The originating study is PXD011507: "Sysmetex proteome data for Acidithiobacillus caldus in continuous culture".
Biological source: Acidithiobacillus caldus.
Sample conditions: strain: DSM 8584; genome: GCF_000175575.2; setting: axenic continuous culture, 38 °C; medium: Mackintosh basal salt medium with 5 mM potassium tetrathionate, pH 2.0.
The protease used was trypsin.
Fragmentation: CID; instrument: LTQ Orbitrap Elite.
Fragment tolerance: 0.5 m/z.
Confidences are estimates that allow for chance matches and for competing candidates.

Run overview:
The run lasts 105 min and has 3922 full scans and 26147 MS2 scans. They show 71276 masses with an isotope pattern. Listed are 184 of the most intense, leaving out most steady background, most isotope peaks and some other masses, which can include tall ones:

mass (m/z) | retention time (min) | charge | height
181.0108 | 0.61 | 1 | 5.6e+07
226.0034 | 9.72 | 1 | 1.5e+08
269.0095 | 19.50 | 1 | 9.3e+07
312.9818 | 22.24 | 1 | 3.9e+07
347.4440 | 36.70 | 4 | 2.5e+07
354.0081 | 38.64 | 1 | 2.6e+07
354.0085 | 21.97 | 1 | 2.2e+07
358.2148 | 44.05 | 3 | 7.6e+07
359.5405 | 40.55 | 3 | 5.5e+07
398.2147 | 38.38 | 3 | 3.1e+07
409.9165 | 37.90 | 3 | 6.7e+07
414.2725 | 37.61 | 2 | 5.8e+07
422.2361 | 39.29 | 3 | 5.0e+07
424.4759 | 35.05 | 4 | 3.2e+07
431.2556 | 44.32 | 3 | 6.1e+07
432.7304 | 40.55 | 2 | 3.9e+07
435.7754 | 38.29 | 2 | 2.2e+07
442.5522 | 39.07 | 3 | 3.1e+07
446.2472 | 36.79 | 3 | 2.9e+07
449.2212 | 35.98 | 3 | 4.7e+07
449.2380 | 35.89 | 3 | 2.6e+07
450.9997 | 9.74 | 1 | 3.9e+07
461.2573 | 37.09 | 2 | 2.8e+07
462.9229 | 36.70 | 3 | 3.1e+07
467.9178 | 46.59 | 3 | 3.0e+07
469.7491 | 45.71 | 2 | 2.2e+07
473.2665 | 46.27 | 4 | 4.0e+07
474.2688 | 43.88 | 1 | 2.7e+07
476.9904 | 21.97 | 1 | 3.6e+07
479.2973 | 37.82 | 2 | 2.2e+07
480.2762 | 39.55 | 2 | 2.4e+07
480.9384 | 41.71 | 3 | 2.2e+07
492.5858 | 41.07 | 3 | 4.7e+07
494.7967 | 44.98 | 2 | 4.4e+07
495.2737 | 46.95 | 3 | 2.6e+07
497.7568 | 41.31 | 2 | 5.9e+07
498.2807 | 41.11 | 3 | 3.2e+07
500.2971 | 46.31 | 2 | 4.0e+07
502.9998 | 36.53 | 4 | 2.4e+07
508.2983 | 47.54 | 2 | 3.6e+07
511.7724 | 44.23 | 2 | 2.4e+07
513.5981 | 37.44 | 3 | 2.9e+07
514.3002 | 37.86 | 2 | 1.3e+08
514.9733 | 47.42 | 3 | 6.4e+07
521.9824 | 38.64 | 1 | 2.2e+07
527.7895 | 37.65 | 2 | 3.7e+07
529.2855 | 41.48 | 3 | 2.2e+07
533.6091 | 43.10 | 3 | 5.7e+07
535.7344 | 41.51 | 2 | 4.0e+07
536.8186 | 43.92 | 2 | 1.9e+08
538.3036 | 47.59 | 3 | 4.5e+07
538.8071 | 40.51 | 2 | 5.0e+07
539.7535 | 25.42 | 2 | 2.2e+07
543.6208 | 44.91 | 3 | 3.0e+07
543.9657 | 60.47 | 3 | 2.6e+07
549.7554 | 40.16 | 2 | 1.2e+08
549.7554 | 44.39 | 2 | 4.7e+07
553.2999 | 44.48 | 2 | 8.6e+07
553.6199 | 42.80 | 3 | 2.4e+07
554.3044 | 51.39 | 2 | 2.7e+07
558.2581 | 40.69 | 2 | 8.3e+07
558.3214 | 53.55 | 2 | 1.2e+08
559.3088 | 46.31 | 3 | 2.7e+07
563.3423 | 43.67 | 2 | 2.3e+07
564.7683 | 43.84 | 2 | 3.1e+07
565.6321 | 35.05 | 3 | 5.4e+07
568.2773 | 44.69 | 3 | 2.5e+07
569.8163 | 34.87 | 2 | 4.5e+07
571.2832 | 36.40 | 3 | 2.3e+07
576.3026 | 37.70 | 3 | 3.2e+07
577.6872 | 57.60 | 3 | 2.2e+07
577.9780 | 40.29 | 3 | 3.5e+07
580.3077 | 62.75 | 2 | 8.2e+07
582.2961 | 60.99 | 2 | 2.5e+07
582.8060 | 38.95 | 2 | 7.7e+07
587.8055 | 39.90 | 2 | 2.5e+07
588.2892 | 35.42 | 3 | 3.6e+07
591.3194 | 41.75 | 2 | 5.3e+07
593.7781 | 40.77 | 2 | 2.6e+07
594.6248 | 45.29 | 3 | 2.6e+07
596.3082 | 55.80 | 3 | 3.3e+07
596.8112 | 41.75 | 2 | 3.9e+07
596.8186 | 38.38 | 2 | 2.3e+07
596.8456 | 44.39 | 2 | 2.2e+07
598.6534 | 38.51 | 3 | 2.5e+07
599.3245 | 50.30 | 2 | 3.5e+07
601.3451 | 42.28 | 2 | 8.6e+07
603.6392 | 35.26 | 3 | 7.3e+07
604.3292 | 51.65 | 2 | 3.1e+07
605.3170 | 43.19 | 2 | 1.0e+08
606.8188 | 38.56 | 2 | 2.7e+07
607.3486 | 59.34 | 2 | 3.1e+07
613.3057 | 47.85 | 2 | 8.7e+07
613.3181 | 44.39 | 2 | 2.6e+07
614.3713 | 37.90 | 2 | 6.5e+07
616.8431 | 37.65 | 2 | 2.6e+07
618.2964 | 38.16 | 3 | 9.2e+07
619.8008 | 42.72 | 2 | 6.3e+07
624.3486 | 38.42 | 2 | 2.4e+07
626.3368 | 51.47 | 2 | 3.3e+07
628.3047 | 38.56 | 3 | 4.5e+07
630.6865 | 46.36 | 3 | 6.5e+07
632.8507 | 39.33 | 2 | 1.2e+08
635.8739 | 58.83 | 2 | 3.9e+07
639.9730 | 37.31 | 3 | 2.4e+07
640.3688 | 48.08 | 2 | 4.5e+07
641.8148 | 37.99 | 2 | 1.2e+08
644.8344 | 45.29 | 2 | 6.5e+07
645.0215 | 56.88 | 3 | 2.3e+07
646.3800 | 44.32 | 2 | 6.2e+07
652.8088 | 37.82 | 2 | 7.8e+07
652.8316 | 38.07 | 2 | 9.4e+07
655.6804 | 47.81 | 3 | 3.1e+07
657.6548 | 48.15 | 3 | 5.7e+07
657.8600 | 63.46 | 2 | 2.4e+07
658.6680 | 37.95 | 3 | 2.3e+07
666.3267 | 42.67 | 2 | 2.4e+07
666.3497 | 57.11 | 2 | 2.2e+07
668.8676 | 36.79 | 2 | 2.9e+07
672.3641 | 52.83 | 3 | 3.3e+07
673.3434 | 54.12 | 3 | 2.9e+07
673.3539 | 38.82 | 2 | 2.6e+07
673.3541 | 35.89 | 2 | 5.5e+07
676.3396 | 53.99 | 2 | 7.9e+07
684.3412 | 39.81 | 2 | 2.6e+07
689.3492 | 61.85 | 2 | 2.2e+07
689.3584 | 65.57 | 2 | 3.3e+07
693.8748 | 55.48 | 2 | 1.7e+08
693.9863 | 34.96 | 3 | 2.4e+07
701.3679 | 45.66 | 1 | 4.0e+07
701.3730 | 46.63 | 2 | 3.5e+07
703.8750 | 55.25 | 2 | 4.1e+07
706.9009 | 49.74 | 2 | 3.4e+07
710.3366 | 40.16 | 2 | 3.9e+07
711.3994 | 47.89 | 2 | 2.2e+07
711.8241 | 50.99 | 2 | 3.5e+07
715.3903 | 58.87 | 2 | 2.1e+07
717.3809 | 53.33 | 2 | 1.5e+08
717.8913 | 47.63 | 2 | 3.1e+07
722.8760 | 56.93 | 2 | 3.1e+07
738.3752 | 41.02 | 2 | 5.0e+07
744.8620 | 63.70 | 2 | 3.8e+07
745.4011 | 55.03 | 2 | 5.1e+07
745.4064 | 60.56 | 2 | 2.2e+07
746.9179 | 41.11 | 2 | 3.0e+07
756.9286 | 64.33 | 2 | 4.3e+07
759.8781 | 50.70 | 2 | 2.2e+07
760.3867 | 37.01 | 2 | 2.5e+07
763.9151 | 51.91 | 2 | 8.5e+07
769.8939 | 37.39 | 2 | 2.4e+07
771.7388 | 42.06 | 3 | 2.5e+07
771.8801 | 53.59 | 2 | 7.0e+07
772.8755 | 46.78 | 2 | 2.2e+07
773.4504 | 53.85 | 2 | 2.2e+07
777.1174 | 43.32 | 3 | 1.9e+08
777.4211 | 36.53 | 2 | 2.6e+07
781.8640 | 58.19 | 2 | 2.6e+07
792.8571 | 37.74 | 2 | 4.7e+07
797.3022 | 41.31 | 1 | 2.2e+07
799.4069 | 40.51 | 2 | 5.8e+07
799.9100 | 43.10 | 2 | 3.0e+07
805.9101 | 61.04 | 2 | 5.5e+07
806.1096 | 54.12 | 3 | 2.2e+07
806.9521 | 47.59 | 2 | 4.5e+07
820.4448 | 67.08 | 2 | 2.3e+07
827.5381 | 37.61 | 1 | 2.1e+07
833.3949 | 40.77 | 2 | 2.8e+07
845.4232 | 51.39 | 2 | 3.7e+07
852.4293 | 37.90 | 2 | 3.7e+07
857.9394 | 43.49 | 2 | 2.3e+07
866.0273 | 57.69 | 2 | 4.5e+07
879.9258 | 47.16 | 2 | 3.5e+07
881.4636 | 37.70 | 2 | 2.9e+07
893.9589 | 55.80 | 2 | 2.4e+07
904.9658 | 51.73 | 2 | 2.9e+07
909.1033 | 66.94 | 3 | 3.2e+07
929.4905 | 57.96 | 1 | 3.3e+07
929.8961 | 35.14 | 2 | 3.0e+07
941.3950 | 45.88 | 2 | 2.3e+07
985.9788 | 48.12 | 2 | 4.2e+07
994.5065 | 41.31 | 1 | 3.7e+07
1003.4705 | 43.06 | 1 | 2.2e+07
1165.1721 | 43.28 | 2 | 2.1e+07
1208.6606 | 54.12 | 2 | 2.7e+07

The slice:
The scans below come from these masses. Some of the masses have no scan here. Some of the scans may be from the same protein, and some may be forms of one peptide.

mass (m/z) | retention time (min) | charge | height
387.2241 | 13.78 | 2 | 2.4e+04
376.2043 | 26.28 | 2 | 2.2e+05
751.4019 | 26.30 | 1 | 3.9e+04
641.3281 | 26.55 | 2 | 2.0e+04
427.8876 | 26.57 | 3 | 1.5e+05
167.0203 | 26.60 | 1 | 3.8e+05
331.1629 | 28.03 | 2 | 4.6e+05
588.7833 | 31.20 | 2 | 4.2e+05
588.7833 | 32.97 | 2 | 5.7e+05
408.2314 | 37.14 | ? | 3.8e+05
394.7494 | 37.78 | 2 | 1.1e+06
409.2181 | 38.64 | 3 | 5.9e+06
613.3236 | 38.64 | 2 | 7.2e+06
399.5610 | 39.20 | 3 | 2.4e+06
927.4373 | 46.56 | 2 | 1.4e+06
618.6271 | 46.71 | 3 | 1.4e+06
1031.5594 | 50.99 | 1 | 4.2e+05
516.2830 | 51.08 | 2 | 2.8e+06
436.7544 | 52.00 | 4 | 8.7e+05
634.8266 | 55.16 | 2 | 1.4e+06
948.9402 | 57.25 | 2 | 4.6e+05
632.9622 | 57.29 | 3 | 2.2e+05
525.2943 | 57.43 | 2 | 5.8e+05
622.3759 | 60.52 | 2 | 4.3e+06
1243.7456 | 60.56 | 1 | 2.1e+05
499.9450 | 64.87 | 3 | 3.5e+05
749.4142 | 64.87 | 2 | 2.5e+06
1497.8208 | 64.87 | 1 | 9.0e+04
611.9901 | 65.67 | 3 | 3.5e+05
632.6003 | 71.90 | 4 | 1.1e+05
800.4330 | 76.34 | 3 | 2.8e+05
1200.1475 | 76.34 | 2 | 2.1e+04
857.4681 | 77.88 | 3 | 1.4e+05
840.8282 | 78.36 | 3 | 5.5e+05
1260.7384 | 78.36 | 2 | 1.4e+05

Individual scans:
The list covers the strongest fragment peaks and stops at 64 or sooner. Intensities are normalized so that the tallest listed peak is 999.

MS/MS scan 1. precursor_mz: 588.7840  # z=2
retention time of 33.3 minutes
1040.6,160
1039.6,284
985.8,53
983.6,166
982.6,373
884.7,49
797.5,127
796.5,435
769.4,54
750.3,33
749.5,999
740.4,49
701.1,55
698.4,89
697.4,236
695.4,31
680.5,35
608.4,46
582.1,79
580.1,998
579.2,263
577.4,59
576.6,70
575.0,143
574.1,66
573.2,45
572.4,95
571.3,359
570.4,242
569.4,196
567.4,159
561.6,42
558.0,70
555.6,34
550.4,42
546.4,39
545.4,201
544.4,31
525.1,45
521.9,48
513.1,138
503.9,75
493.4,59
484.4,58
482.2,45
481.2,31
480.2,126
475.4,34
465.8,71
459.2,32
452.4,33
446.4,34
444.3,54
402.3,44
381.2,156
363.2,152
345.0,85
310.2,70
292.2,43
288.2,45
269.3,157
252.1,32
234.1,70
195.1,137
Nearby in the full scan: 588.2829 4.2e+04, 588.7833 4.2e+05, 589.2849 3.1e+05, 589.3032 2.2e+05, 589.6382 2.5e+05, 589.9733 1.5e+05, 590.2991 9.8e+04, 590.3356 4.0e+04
Ions assigned:
580.1	p-H2O++
796.5	y7
982.6	y8
1039.6	y9
697.4	y6
569.4	y5
983.6	y8 M+1
1040.6	y9 M+1
381.2	b3
363.2	b3-H2O
195.1	b2
797.5	y7 M+1
480.2	b4
698.4	y6 M+1
608.4	b5
482.2	y4
680.5	y6-NH3
452.4	a4
695.4	b6
481.2	b4 M+1
Ranked matches:
- HGWVQSYGSR, probability 99%

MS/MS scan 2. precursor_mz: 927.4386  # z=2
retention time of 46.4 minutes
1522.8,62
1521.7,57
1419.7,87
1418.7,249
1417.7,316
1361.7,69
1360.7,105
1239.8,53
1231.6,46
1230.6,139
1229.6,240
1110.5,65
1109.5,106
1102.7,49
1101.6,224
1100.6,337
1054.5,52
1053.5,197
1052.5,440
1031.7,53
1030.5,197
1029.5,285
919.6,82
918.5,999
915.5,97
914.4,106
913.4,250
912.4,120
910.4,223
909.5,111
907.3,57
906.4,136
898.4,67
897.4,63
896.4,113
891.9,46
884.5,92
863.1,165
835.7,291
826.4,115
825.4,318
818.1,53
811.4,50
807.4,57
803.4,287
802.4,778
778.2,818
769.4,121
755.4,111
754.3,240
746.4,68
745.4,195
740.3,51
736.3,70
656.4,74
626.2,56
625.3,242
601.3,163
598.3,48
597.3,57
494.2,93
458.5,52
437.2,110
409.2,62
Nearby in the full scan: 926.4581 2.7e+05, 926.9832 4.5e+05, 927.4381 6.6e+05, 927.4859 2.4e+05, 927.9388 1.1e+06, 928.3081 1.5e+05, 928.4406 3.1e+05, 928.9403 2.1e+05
Ions assigned:
918.5	p-H2O++
778.2	y14++
802.4	y7
1052.5	b10
1100.6	y10
825.4	b8
1417.7	y13
835.7	y15++
803.4	y7 M+1
1029.5	y9
913.4	y8-NH3
1418.7	y13 M+1
625.3	b6
754.3	b7
1229.6	y11
1101.6	y10 M+1
1030.5	y9 M+1
1053.5	b10 M+1
745.4	y6
1230.6	y11 M+1
906.4	b9-H2O
912.4	y8-H2O
826.4	b8 M+1
896.4	a9
755.4	b7 M+1
437.2	b4
914.4	y8-NH3 M+1
1109.5	b11
1360.7	y12
494.2	b5
736.3	b7-H2O
1361.7	y12 M+1
746.4	y6 M+1
1110.5	b11 M+1
1522.8	b14 M+1
409.2	a4
1521.7	b14
907.3	b9-H2O M+1
807.4	b8-H2O
597.3	a6
626.2	b6 M+1
891.9	y16++
Ranked matches:
- ALDHGMEAVQGPWESAR, probability 99%

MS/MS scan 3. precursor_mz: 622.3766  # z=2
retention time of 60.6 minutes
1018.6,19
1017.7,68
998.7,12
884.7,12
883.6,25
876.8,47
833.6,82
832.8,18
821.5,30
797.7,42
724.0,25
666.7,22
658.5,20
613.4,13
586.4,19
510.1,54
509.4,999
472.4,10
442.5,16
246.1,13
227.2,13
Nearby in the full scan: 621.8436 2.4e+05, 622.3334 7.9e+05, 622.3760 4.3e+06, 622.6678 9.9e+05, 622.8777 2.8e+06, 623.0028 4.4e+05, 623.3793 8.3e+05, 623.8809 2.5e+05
Ions assigned:
509.4	y9++
1017.7	y9
821.5	y7
658.5	y6
1018.6	y9 M+1
586.4	b5
227.2	b2
998.7	b9
472.4	y4
Ranked matches:
- LLPVYGEILAR, probability 99%

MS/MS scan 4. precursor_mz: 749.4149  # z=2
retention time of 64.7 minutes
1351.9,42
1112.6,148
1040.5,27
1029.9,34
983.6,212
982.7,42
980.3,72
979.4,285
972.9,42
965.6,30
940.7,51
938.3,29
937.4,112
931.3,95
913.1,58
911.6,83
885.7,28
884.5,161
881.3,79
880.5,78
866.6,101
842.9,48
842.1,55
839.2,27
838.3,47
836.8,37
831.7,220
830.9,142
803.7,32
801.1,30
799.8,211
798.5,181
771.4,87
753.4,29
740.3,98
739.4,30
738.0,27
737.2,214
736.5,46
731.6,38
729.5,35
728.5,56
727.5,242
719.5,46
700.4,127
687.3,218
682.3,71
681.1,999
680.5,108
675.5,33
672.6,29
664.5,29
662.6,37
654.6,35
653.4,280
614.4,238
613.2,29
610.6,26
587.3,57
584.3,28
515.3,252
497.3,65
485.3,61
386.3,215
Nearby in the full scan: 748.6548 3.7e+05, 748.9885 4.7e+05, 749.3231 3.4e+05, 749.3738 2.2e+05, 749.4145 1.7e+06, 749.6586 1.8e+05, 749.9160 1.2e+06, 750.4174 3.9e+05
Ions assigned:
515.3	y5
727.5	y7
614.4	y6
386.3	y4
983.6	b10
798.5	y8
884.5	b9
1112.6	b11
700.4	b7
740.3	p-H2O++
771.4	b8
911.6	y9
497.3	y5-H2O
587.3	b6
728.5	y7 M+1
1351.9	b14
982.7	y10
753.4	b8-H2O
Ranked matches:
- TDLDAALALVEPAAK, probability 99%

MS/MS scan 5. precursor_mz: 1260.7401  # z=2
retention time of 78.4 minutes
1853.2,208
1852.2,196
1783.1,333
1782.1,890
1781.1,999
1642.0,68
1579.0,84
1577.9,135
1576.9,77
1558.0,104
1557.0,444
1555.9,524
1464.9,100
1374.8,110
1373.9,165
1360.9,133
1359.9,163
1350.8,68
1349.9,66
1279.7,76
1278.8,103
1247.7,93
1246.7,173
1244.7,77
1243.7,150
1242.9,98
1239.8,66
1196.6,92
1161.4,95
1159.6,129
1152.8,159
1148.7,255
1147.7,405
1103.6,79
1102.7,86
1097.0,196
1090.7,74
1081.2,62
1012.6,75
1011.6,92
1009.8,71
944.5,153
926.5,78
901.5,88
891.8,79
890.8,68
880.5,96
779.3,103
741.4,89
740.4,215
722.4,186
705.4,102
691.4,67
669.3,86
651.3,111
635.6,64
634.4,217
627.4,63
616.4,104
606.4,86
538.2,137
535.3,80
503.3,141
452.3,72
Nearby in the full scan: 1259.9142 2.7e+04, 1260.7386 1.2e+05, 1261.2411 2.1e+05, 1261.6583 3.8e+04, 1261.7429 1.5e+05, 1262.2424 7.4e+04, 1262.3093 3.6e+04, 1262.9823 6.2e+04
Ions assigned:
1781.1	y16
1782.1	y16 M+1
1555.9	y14
1557.0	y14 M+1
1147.7	y10
1148.7	y10 M+1
740.4	b8
1853.2	y17 M+1
1852.2	y17
722.4	b8-H2O
1246.7	y11
1373.9	b14
1359.9	y12
503.3	y4
538.2	b6-H2O
1360.9	y12 M+1
651.3	b7-H2O
1374.8	b14 M+1
616.4	y5
779.3	y6
880.5	y7
1247.7	y11 M+1
1196.6	y23++
1011.6	y19++
741.4	b8 M+1
1102.7	b21++
669.3	b7
926.5	y17++
1090.7	y9
1009.8	b20++
Ranked matches:
- EAQGLGLAPKPVIVGPITYLWLGK, probability 99%

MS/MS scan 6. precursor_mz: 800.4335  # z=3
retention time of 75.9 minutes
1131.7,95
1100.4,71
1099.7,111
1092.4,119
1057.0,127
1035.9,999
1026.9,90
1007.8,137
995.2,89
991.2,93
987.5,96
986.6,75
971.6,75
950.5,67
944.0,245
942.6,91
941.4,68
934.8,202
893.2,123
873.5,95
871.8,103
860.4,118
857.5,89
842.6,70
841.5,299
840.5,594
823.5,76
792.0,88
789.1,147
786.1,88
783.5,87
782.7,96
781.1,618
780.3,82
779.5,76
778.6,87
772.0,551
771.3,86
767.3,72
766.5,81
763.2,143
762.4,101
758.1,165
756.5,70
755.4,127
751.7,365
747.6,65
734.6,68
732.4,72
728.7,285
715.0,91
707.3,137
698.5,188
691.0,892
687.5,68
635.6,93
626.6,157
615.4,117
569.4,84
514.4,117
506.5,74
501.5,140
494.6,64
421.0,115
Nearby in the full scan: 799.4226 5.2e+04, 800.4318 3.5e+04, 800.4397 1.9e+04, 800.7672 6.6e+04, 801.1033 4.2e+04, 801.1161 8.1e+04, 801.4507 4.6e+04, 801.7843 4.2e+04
Ions assigned:
840.5	y7
751.7	y20+++
841.5	y7 M+1
755.4	b6
893.2	b16++
514.4	y4
615.4	y5
421.0	y7++
987.5	y8
1131.7	y10
756.5	b6 M+1
Ranked matches:
- FHLPLFPTTTIGSFPQTPEIR, probability 90%

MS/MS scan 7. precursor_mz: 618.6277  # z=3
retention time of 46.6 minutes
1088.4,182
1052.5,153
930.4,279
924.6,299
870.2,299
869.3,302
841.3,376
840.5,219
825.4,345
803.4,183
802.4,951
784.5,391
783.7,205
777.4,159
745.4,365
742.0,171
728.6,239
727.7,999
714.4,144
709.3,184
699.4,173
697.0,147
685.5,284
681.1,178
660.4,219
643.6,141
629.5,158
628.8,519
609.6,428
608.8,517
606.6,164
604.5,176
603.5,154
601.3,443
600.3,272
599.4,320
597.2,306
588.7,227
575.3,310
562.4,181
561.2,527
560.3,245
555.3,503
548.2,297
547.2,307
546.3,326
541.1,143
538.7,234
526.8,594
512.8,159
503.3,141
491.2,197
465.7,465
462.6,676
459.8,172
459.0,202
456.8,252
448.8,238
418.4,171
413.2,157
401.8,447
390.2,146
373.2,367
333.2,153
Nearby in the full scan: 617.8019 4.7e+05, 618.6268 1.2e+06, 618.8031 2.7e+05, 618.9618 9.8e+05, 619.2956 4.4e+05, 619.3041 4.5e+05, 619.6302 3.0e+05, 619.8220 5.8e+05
Same neutral mass as scan 2, in a different charge state and at about the same time. Shared peaks include scan 2's b8, b10, y6 and y7.
Ions assigned:
802.4	y7
462.6	b9++
526.8	b10++
555.3	b11++
465.7	y8++
401.8	y7++
373.2	y6++
745.4	y6
825.4	b8
930.4	y8
840.5	b16++
709.3	y13++
803.4	y7 M+1
681.1	y12++
413.2	b8++
1052.5	b10
333.2	y3
697.0	b13++
Ranked matches:
- ALDHGMEAVQGPWESAR, probability 99%

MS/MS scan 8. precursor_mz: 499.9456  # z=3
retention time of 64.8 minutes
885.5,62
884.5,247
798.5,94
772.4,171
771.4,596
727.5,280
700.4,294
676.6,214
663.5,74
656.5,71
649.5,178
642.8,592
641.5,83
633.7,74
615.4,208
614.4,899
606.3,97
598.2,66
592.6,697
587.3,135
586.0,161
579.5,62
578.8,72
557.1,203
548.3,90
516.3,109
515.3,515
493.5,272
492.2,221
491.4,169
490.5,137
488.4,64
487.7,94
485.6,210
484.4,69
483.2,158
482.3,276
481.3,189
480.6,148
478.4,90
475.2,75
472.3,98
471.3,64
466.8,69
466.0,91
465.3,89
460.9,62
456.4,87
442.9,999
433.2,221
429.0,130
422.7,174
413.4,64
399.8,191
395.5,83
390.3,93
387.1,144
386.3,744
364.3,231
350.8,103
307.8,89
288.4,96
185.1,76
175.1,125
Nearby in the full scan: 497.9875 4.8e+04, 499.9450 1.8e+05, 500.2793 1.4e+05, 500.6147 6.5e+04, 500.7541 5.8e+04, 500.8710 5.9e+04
Same neutral mass as scan 4, at another charge and at about the same time. The peaks in common include scan 4's b7, b8, b9, y4, y5, y6, y7 and y8.
Ions assigned:
442.9	b9++
614.4	y6
386.3	y4
771.4	b8
515.3	y5
700.4	b7
727.5	y7
884.5	b9
364.3	y7++
492.2	b10++ or y10++
676.6	b14++
615.4	y6 M+1
557.1	b11++
399.8	y8++
772.4	b8 M+1
387.1	y4 M+1
587.3	b6
350.8	b7++
798.5	y8
307.8	y6++
456.4	y9++
641.5	y13++
488.4	a5
885.5	b9 M+1
Ranked matches:
- TDLDAALALVEPAAK, probability 99%

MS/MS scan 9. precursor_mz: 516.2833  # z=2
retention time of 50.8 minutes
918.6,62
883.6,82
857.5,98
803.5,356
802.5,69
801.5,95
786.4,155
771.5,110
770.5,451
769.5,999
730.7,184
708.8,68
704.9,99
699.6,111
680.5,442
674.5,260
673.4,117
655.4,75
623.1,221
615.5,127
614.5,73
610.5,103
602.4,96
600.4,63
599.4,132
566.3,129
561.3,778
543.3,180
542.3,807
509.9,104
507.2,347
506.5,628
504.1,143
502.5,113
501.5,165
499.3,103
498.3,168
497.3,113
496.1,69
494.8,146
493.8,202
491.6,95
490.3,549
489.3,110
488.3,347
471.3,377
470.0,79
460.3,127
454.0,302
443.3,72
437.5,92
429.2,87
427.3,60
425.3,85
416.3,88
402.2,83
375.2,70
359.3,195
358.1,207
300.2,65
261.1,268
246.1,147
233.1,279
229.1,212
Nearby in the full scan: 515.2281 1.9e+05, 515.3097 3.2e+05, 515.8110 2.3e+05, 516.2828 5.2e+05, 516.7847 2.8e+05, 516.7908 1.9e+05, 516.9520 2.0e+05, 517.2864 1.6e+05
Ions assigned:
542.3	b5
561.3	y5
490.3	y4
471.3	b4
803.5	y7
674.5	y6
229.1	b2
358.1	b3
359.3	y3
543.3	b5 M+1
786.4	b7
246.1	y2
673.4	b6
857.5	b8
402.2	y7++
655.4	b6-H2O
443.3	a4
918.6	y8
Ranked matches:
- LDELAMLAR, probability 99%

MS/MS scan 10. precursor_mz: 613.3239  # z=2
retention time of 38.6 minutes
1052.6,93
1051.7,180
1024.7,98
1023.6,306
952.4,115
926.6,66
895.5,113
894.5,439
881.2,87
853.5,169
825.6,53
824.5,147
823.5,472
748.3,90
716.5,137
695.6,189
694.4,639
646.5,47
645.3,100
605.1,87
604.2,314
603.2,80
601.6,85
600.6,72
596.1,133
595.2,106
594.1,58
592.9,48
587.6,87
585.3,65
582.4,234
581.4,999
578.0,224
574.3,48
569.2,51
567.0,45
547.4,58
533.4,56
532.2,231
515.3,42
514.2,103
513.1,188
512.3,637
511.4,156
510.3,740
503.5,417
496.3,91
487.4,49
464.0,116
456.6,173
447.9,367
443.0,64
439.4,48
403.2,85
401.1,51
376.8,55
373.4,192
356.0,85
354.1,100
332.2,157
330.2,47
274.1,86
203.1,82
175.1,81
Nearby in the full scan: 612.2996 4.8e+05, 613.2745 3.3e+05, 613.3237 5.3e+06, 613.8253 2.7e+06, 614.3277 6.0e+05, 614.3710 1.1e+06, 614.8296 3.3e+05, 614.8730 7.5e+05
Ions assigned:
581.4	y5
510.3	y4
694.4	y6
512.3	y9++
823.5	y7
894.5	y8
503.5	y9-H2O++
447.9	y8++
604.2	p-H2O++
1023.6	y9
582.4	y5 M+1
532.2	b5
578.0	y10++
373.4	y3
695.6	y6 M+1
1051.7	b10
853.5	b8
332.2	b3
511.4	y4 M+1
824.5	y7 M+1
952.4	b9
895.5	y8 M+1
645.3	b6
1024.7	y9 M+1
1052.6	b10 M+1
274.1	y2
403.2	b4
203.1	b2
175.1	y1 or a2
646.5	b6 M+1
Ranked matches:
- AMEAEIAHVVR, probability 99%

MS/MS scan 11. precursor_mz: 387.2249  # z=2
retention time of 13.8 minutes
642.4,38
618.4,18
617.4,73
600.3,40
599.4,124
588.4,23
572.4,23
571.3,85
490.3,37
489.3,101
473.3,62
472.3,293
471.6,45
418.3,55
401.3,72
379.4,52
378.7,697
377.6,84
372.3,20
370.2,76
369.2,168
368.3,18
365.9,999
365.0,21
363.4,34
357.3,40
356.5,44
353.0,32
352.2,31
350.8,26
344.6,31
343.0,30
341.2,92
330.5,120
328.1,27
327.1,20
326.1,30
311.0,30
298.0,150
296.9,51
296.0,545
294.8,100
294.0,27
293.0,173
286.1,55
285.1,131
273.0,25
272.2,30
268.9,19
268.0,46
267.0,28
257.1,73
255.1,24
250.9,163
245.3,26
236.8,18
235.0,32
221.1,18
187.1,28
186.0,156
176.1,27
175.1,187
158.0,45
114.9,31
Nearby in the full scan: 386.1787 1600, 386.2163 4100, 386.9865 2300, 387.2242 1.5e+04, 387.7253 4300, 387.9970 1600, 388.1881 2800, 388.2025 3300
Ions assigned:
472.3	y4-NH3
175.1	y1
186.0	b2
285.1	b3
599.4	b6
330.5	y6++
489.3	y4
294.8	y5++
571.3	y5-NH3 or a6
257.1	a3
401.3	y3-NH3
473.3	y4-NH3 M+1
418.3	y3
600.3	b6 M+1
642.4	y6-NH3
490.3	y4 M+1
114.9	b1
588.4	y5
Ranked matches:
- [Carbamyl]-AAVASRR, probability 85%

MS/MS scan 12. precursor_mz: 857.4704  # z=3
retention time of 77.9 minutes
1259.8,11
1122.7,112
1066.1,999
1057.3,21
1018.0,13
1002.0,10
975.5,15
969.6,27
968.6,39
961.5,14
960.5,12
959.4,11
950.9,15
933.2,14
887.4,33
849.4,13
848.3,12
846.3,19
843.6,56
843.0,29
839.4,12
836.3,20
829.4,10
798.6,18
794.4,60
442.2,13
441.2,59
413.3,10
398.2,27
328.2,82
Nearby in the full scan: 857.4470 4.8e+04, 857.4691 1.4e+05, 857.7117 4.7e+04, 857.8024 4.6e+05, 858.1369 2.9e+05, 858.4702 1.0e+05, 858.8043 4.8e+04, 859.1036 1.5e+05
Ions assigned:
328.2	b2
794.4	y21+++
441.2	b3
968.6	y8
887.4	y16++
398.2	y3-H2O
969.6	y8 M+1
442.2	b3 M+1
1259.8	y11
Ranked matches:
- [Carbamyl]-FHLPLFPTTTIGSFPQTPEIRK, probability 35%

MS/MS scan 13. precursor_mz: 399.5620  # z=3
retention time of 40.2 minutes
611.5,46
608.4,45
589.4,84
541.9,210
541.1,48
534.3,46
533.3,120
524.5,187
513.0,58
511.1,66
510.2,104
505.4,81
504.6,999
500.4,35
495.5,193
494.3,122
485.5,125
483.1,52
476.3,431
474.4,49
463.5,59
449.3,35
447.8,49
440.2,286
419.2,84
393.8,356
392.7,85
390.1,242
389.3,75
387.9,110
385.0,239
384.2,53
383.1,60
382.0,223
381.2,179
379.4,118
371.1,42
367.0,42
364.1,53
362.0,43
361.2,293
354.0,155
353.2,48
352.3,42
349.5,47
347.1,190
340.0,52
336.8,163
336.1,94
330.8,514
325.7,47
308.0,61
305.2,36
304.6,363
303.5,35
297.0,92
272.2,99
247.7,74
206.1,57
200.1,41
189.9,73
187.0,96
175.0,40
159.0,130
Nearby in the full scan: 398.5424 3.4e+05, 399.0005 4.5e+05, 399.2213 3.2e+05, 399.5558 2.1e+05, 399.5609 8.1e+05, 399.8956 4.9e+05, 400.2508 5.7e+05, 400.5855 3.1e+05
Ions assigned:
476.3	y4
304.6	b5++
393.8	p-H2O+++
361.2	b6++
390.1	b7++
494.3	b4
272.2	y2
419.2	y3
589.4	y5
608.4	b5
175.0	y1
Ranked matches:
- TRVHNLGFPR, probability 99%

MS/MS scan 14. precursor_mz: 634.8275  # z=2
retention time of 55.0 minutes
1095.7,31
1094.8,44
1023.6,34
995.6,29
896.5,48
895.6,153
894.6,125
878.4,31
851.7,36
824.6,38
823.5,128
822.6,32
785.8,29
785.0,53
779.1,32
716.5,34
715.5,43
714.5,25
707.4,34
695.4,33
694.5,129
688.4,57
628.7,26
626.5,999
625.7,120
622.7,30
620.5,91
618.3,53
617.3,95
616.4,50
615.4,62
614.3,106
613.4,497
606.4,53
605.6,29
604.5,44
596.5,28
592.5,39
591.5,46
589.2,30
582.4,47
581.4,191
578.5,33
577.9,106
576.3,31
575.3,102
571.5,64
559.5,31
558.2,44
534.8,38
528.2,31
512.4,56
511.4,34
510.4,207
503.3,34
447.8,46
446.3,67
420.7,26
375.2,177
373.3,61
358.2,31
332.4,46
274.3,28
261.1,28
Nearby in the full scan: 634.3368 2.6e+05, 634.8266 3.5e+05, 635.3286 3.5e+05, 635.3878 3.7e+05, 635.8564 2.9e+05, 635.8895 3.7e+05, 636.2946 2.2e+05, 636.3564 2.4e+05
Relative to scan 10, this peptide measures about 43.01 Da heavier. Recurring here: scan 10's y4, y5, y6, y7, y8, y8++, y9 and y10++. Moved by the same mass: scan 10's b3 to 375.2, b4 to 446.3, b5 to 575.3, b6 to 688.4, b9 to 995.6.
Ions assigned:
510.4	y4
581.4	y5
375.2	b3
694.5	y6
823.5	y7
894.6	y8
625.7	p-H2O++
577.9	y10++
575.3	b5
446.3	b4
373.3	y3
688.4	b6
582.4	y5 M+1
447.8	y8++
824.6	y7 M+1
511.4	y4 M+1
1023.6	y9
695.4	y6 M+1
878.4	b8-H2O
576.3	b5 M+1
995.6	b9
274.3	y2
Ranked matches:
- [Carbamyl]-AMEAEIAHVVR, probability 85%

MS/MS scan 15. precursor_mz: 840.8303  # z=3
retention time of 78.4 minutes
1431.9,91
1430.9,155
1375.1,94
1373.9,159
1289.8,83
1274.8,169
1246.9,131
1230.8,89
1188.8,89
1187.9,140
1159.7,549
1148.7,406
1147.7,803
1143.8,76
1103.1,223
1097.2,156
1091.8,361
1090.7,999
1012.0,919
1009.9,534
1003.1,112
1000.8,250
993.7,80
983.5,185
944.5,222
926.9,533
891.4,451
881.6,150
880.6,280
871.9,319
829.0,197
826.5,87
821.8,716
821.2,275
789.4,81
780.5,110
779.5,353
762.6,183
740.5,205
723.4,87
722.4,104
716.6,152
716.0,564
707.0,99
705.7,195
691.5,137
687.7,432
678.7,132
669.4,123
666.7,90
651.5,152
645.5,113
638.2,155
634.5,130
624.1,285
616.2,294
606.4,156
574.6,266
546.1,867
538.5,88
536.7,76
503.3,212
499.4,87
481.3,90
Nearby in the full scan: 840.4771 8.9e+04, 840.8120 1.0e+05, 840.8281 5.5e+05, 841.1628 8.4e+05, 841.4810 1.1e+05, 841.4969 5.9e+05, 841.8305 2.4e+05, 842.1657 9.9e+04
The same neutral mass as scan 5, at another charge and at about the same time. The peaks in common include scan 5's y4, y6, y7, y9, y10, y11, y17++ and y19++.
Ions assigned:
1090.7	y9
1012.0	y19++
546.1	y9++
1147.7	y10
716.0	b15++
1159.7	b22++
1009.9	b20++
926.9	y17++
891.4	y16++
687.7	b14++
1148.7	y10 M+1
1091.8	y9 M+1
779.5	y6
871.9	b18++
624.1	y11++
880.6	y7
821.2	b17++
574.6	y10++
1000.8	b20-H2O++
1103.1	b21++
503.3	y4
740.5	b8
983.5	y18++
1274.8	b13
1373.9	b14
638.2	b13++
1430.9	b15
651.5	b7-H2O
881.6	y7 M+1
1246.9	y11
669.4	b7
780.5	y6 M+1
722.4	b8-H2O
1375.1	b14 M+1
1431.9	b15 M+1
481.3	b5-H2O
499.4	b5
993.7	y8
1143.8	b12-H2O
Ranked matches:
- EAQGLGLAPKPVIVGPITYLWLGK, probability 99%

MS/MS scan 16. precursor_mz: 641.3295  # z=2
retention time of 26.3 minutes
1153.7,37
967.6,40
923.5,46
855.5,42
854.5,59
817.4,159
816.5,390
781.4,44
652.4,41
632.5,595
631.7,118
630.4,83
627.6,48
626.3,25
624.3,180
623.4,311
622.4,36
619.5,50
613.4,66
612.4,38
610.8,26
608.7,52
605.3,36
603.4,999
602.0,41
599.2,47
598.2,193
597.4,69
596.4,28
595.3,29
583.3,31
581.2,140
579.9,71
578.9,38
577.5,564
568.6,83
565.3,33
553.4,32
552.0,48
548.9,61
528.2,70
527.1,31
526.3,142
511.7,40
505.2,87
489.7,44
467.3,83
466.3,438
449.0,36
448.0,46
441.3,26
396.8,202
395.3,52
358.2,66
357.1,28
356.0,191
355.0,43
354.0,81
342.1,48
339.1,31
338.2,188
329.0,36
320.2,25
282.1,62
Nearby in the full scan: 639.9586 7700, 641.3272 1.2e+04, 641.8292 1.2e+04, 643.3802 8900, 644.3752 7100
Ions assigned:
632.5	p-H2O++
577.5	y10++
466.3	y3
816.5	b8
817.4	b8 M+1
581.2	y4
467.3	y3 M+1
630.4	b6
568.6	b10++ or y10-H2O++
613.4	b6-NH3
854.5	y7
855.5	y7 M+1
652.4	y5
967.6	y8
612.4	b6-H2O
1153.7	y10
Ranked matches:
- KGELSDADYRK, probability 99%

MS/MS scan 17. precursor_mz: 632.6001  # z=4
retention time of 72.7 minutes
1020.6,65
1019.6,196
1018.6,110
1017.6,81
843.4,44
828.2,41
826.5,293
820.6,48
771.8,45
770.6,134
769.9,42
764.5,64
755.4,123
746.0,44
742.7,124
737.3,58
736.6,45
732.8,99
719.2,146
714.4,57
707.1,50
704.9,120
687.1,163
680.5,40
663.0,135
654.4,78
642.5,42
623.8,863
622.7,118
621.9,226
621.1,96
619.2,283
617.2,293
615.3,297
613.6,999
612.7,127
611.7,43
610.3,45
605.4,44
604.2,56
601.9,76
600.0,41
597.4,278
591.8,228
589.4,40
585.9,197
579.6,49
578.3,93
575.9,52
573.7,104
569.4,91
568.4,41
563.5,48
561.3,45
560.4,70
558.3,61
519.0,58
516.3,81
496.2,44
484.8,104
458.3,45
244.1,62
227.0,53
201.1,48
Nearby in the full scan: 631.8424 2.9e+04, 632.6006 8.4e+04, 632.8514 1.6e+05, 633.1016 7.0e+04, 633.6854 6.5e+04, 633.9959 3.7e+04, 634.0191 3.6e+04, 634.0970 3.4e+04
Relative to scan 6, this peptide measures about 128.09 Da heavier. The peaks in common include that scan's b6. Moved by the same mass, divided by the ion's charge: scan 6's y4 to 642.5 (y5 here), y7++ to 484.8 (y8++ here).
Ions assigned:
591.8	y16+++
687.1	y12++
755.4	b6
484.8	y8++
578.3	b10++
601.9	y10++
558.3	y9++
707.1	b13++
642.5	y5
Ranked matches:
- FHLPLFPTTTIGSFPQTPEIRK, probability 90%

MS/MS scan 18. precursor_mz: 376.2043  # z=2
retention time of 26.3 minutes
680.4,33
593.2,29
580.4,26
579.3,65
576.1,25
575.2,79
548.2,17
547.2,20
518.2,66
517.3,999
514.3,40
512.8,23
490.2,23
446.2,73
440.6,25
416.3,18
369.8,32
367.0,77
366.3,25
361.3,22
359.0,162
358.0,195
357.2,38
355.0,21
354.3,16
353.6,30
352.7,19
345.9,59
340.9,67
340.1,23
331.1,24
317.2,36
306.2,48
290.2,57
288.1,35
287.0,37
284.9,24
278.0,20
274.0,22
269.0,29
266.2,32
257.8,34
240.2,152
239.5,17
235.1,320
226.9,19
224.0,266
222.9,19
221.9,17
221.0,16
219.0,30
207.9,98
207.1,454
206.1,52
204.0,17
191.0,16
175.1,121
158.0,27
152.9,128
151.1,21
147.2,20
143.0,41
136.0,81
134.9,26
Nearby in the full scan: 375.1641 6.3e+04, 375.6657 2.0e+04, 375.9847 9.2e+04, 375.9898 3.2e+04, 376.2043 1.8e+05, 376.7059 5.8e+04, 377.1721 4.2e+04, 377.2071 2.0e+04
Ions assigned:
517.3	y5
207.1	a2
235.1	b2
224.0	y4++
136.0	imm(Y)
446.2	y4
518.2	y5 M+1
306.2	b3
317.2	y3
680.4	y6
147.2	y1
Ranked matches:
- AYAELGK, probability 99%

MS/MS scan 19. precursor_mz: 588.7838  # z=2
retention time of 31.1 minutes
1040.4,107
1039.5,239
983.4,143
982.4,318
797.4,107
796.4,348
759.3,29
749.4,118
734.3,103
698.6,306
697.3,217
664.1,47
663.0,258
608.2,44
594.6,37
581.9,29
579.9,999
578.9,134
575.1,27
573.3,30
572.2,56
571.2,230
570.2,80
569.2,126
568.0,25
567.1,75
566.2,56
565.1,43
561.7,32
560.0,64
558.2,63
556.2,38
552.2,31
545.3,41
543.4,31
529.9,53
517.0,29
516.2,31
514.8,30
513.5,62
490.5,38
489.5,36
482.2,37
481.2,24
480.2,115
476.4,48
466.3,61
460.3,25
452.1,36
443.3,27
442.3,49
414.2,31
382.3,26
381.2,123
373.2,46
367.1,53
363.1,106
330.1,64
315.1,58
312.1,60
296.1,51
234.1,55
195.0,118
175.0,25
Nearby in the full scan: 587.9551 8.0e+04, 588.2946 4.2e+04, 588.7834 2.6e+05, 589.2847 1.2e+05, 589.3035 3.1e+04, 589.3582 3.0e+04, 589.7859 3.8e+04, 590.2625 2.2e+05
The same precursor as scan 1, but 2 min earlier. The peaks in common include that scan's b4, b5, y4, y5, y6, y7, y8 and y9.
Ions assigned:
579.9	p-H2O++
796.4	y7
982.4	y8
1039.5	y9
697.3	y6
983.4	y8 M+1
569.2	y5
381.2	b3
195.0	b2
480.2	b4
797.4	y7 M+1
1040.4	y9 M+1
363.1	b3-H2O
608.2	b5
482.2	y4
452.1	a4
552.2	y5-NH3
382.3	b3 M+1
175.0	y1
481.2	b4 M+1
Ranked matches:
- HGWVQSYGSR, probability 99%

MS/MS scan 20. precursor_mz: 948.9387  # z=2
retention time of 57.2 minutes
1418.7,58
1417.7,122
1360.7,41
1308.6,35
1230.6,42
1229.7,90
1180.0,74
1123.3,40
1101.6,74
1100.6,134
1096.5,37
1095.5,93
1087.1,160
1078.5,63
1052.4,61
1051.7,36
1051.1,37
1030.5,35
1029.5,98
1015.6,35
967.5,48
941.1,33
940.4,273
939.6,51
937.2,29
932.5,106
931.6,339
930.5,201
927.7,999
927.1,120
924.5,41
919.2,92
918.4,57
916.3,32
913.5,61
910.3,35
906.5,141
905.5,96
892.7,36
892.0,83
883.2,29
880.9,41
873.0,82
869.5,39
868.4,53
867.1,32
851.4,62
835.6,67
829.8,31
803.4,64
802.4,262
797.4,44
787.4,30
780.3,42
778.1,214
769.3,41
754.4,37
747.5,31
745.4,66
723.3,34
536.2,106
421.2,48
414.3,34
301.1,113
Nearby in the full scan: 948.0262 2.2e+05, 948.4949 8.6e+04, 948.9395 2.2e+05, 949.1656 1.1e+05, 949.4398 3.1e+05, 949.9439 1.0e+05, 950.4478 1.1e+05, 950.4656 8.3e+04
Relative to scan 2, the neutral mass is about 43.00 Da heavier. Shared peaks include that scan's y7, y9, y10, y11, y12, y13, y14++ and y16++. Shifted by that mass: that scan's b7 to 797.4, b8 to 868.4, b10 to 1095.5.
Ions assigned:
802.4	y7
778.1	y14++
930.5	y8
1100.6	y10
1417.7	y13
1029.5	y9
1095.5	b10
1229.7	y11
892.0	y16++
1101.6	y10 M+1
745.4	y6
803.4	y7 M+1
1078.5	b10-NH3
913.5	y8-NH3
868.4	b8
967.5	b9
797.4	b7
780.3	b7-NH3
1230.6	y11 M+1
1360.7	y12
1096.5	b10 M+1
1030.5	y9 M+1
Ranked matches:
- [Carbamyl]-ALDHGMEAVQGPWESAR, probability 85%

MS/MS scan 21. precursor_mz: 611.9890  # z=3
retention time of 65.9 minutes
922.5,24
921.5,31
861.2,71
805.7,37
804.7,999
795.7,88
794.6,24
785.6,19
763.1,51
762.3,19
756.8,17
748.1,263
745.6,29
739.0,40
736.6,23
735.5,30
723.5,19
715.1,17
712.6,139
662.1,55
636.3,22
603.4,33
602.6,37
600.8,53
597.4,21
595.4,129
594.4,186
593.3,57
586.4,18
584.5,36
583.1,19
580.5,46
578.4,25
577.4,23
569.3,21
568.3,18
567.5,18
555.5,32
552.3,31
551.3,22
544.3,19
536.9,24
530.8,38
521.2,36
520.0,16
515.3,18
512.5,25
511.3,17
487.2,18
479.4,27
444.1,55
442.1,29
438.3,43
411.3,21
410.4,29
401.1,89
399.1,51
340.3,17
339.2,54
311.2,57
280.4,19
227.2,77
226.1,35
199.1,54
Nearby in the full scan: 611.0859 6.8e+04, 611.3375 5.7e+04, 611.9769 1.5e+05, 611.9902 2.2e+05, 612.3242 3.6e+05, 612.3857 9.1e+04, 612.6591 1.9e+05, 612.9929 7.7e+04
Ions assigned:
804.7	y14++
748.1	y13++
712.6	y12++
795.7	y14-H2O++
227.2	b2
199.1	a2
580.5	y10++
512.5	b5
Ranked matches:
- ILLATYFESVADHAQR, probability 99%

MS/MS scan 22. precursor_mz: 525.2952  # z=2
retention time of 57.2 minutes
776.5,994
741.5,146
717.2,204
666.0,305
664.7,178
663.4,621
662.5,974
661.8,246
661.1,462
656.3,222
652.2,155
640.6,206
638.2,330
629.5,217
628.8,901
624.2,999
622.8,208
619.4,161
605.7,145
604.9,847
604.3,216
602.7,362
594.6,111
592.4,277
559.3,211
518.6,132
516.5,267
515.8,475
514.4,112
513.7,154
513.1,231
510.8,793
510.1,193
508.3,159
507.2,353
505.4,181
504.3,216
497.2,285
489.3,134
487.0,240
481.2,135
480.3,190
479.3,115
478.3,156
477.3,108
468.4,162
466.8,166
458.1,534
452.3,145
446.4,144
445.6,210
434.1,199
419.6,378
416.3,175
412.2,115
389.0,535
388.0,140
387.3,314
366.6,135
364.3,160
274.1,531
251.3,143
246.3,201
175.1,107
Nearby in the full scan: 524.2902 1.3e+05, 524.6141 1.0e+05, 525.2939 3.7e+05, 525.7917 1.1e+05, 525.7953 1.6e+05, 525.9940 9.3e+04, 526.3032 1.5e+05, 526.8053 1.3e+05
Ions assigned:
776.5	y7
663.4	y6
389.0	y7++
458.1	b4
274.1	b2
515.8	p-H2O++
387.3	b3
592.4	y5
Ranked matches:
- SWLAFAVQK, probability 90%

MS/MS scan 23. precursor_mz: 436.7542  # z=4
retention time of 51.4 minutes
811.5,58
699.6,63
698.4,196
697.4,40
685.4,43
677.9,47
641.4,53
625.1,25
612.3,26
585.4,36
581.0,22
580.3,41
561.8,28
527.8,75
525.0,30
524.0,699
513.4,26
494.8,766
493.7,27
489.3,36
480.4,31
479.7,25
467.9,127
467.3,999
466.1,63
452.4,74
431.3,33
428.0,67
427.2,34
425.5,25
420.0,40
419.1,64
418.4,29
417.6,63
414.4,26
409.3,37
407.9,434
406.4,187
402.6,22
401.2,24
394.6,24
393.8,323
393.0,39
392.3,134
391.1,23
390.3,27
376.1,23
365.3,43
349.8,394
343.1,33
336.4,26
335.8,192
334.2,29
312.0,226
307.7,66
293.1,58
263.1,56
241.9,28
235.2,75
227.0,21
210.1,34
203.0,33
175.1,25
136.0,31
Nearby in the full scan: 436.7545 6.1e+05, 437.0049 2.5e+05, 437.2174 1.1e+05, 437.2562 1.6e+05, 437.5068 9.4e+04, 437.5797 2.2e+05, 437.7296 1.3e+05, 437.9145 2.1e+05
Ions assigned:
467.3	y8++
494.8	y13+++
524.0	y9++
349.8	b6++ or y9+++
393.8	y7++
312.0	y8+++
698.4	b6
406.4	b7++
699.6	b6 M+1
811.5	b7
263.1	b2
585.4	b5
175.1	y1
Ranked matches:
- YVKPPLIFGDVSRPR, probability 99%

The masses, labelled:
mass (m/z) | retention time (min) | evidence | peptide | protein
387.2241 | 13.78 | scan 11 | [Carbamyl]-AAVASRR | metE
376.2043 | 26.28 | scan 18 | AYAELGK | metE
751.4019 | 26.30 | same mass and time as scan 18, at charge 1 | AYAELGK | metE
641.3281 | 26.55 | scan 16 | KGELSDADYRK | metE
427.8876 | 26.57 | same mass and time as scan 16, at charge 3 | KGELSDADYRK | metE
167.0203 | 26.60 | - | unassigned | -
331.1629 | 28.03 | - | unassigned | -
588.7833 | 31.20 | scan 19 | HGWVQSYGSR | metE
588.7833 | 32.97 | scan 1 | HGWVQSYGSR | metE
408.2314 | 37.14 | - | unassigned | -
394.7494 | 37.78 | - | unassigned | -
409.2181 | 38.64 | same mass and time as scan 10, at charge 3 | AMEAEIAHVVR | metE
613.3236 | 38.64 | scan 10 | AMEAEIAHVVR | metE
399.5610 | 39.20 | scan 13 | TRVHNLGFPR | metE
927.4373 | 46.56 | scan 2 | ALDHGMEAVQGPWESAR | metE
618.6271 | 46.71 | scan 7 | ALDHGMEAVQGPWESAR | metE
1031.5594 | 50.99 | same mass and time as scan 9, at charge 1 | LDELAMLAR | metE
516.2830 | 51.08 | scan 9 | LDELAMLAR | metE
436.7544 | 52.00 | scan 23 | YVKPPLIFGDVSRPR | metE
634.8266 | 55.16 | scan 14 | [Carbamyl]-AMEAEIAHVVR | metE
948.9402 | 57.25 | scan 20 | [Carbamyl]-ALDHGMEAVQGPWESAR | metE
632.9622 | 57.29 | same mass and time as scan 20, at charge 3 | [Carbamyl]-ALDHGMEAVQGPWESAR | metE
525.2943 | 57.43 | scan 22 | SWLAFAVQK | metE
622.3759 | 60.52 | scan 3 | LLPVYGEILAR | metE
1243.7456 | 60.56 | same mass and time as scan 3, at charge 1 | LLPVYGEILAR | metE
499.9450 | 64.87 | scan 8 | TDLDAALALVEPAAK | metE
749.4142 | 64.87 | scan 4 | TDLDAALALVEPAAK | metE
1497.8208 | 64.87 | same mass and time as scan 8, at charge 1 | TDLDAALALVEPAAK | metE
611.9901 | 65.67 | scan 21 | ILLATYFESVADHAQR | metE
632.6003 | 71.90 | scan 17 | FHLPLFPTTTIGSFPQTPEIRK | metE
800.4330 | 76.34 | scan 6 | FHLPLFPTTTIGSFPQTPEIR | metE
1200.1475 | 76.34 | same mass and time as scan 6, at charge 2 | FHLPLFPTTTIGSFPQTPEIR | metE
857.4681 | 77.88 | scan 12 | [Carbamyl]-FHLPLFPTTTIGSFPQTPEIRK (only a guess) | metE, if the peptide is right
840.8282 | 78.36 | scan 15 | EAQGLGLAPKPVIVGPITYLWLGK | metE
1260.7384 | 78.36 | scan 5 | EAQGLGLAPKPVIVGPITYLWLGK | metE

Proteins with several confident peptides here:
- Scans 1, 2, 3, 4, 5, 6, 7, 8, 9, 10, 11, 13, 14, 15, 16, 17, 18, 19, 20, 21, 22 and 23: 16 peptides of 5-methyltetrahydropteroyltriglutamate--homocysteine methyltransferase (metE, A0A1E7YXM6). These scans cover residues 2-11, 144-167, 209-219, 250-256, 262-277, 323-337, 370-411, 450-471, 478-499 and 535-559 of its 783 residues. Scan 12 may belong here too.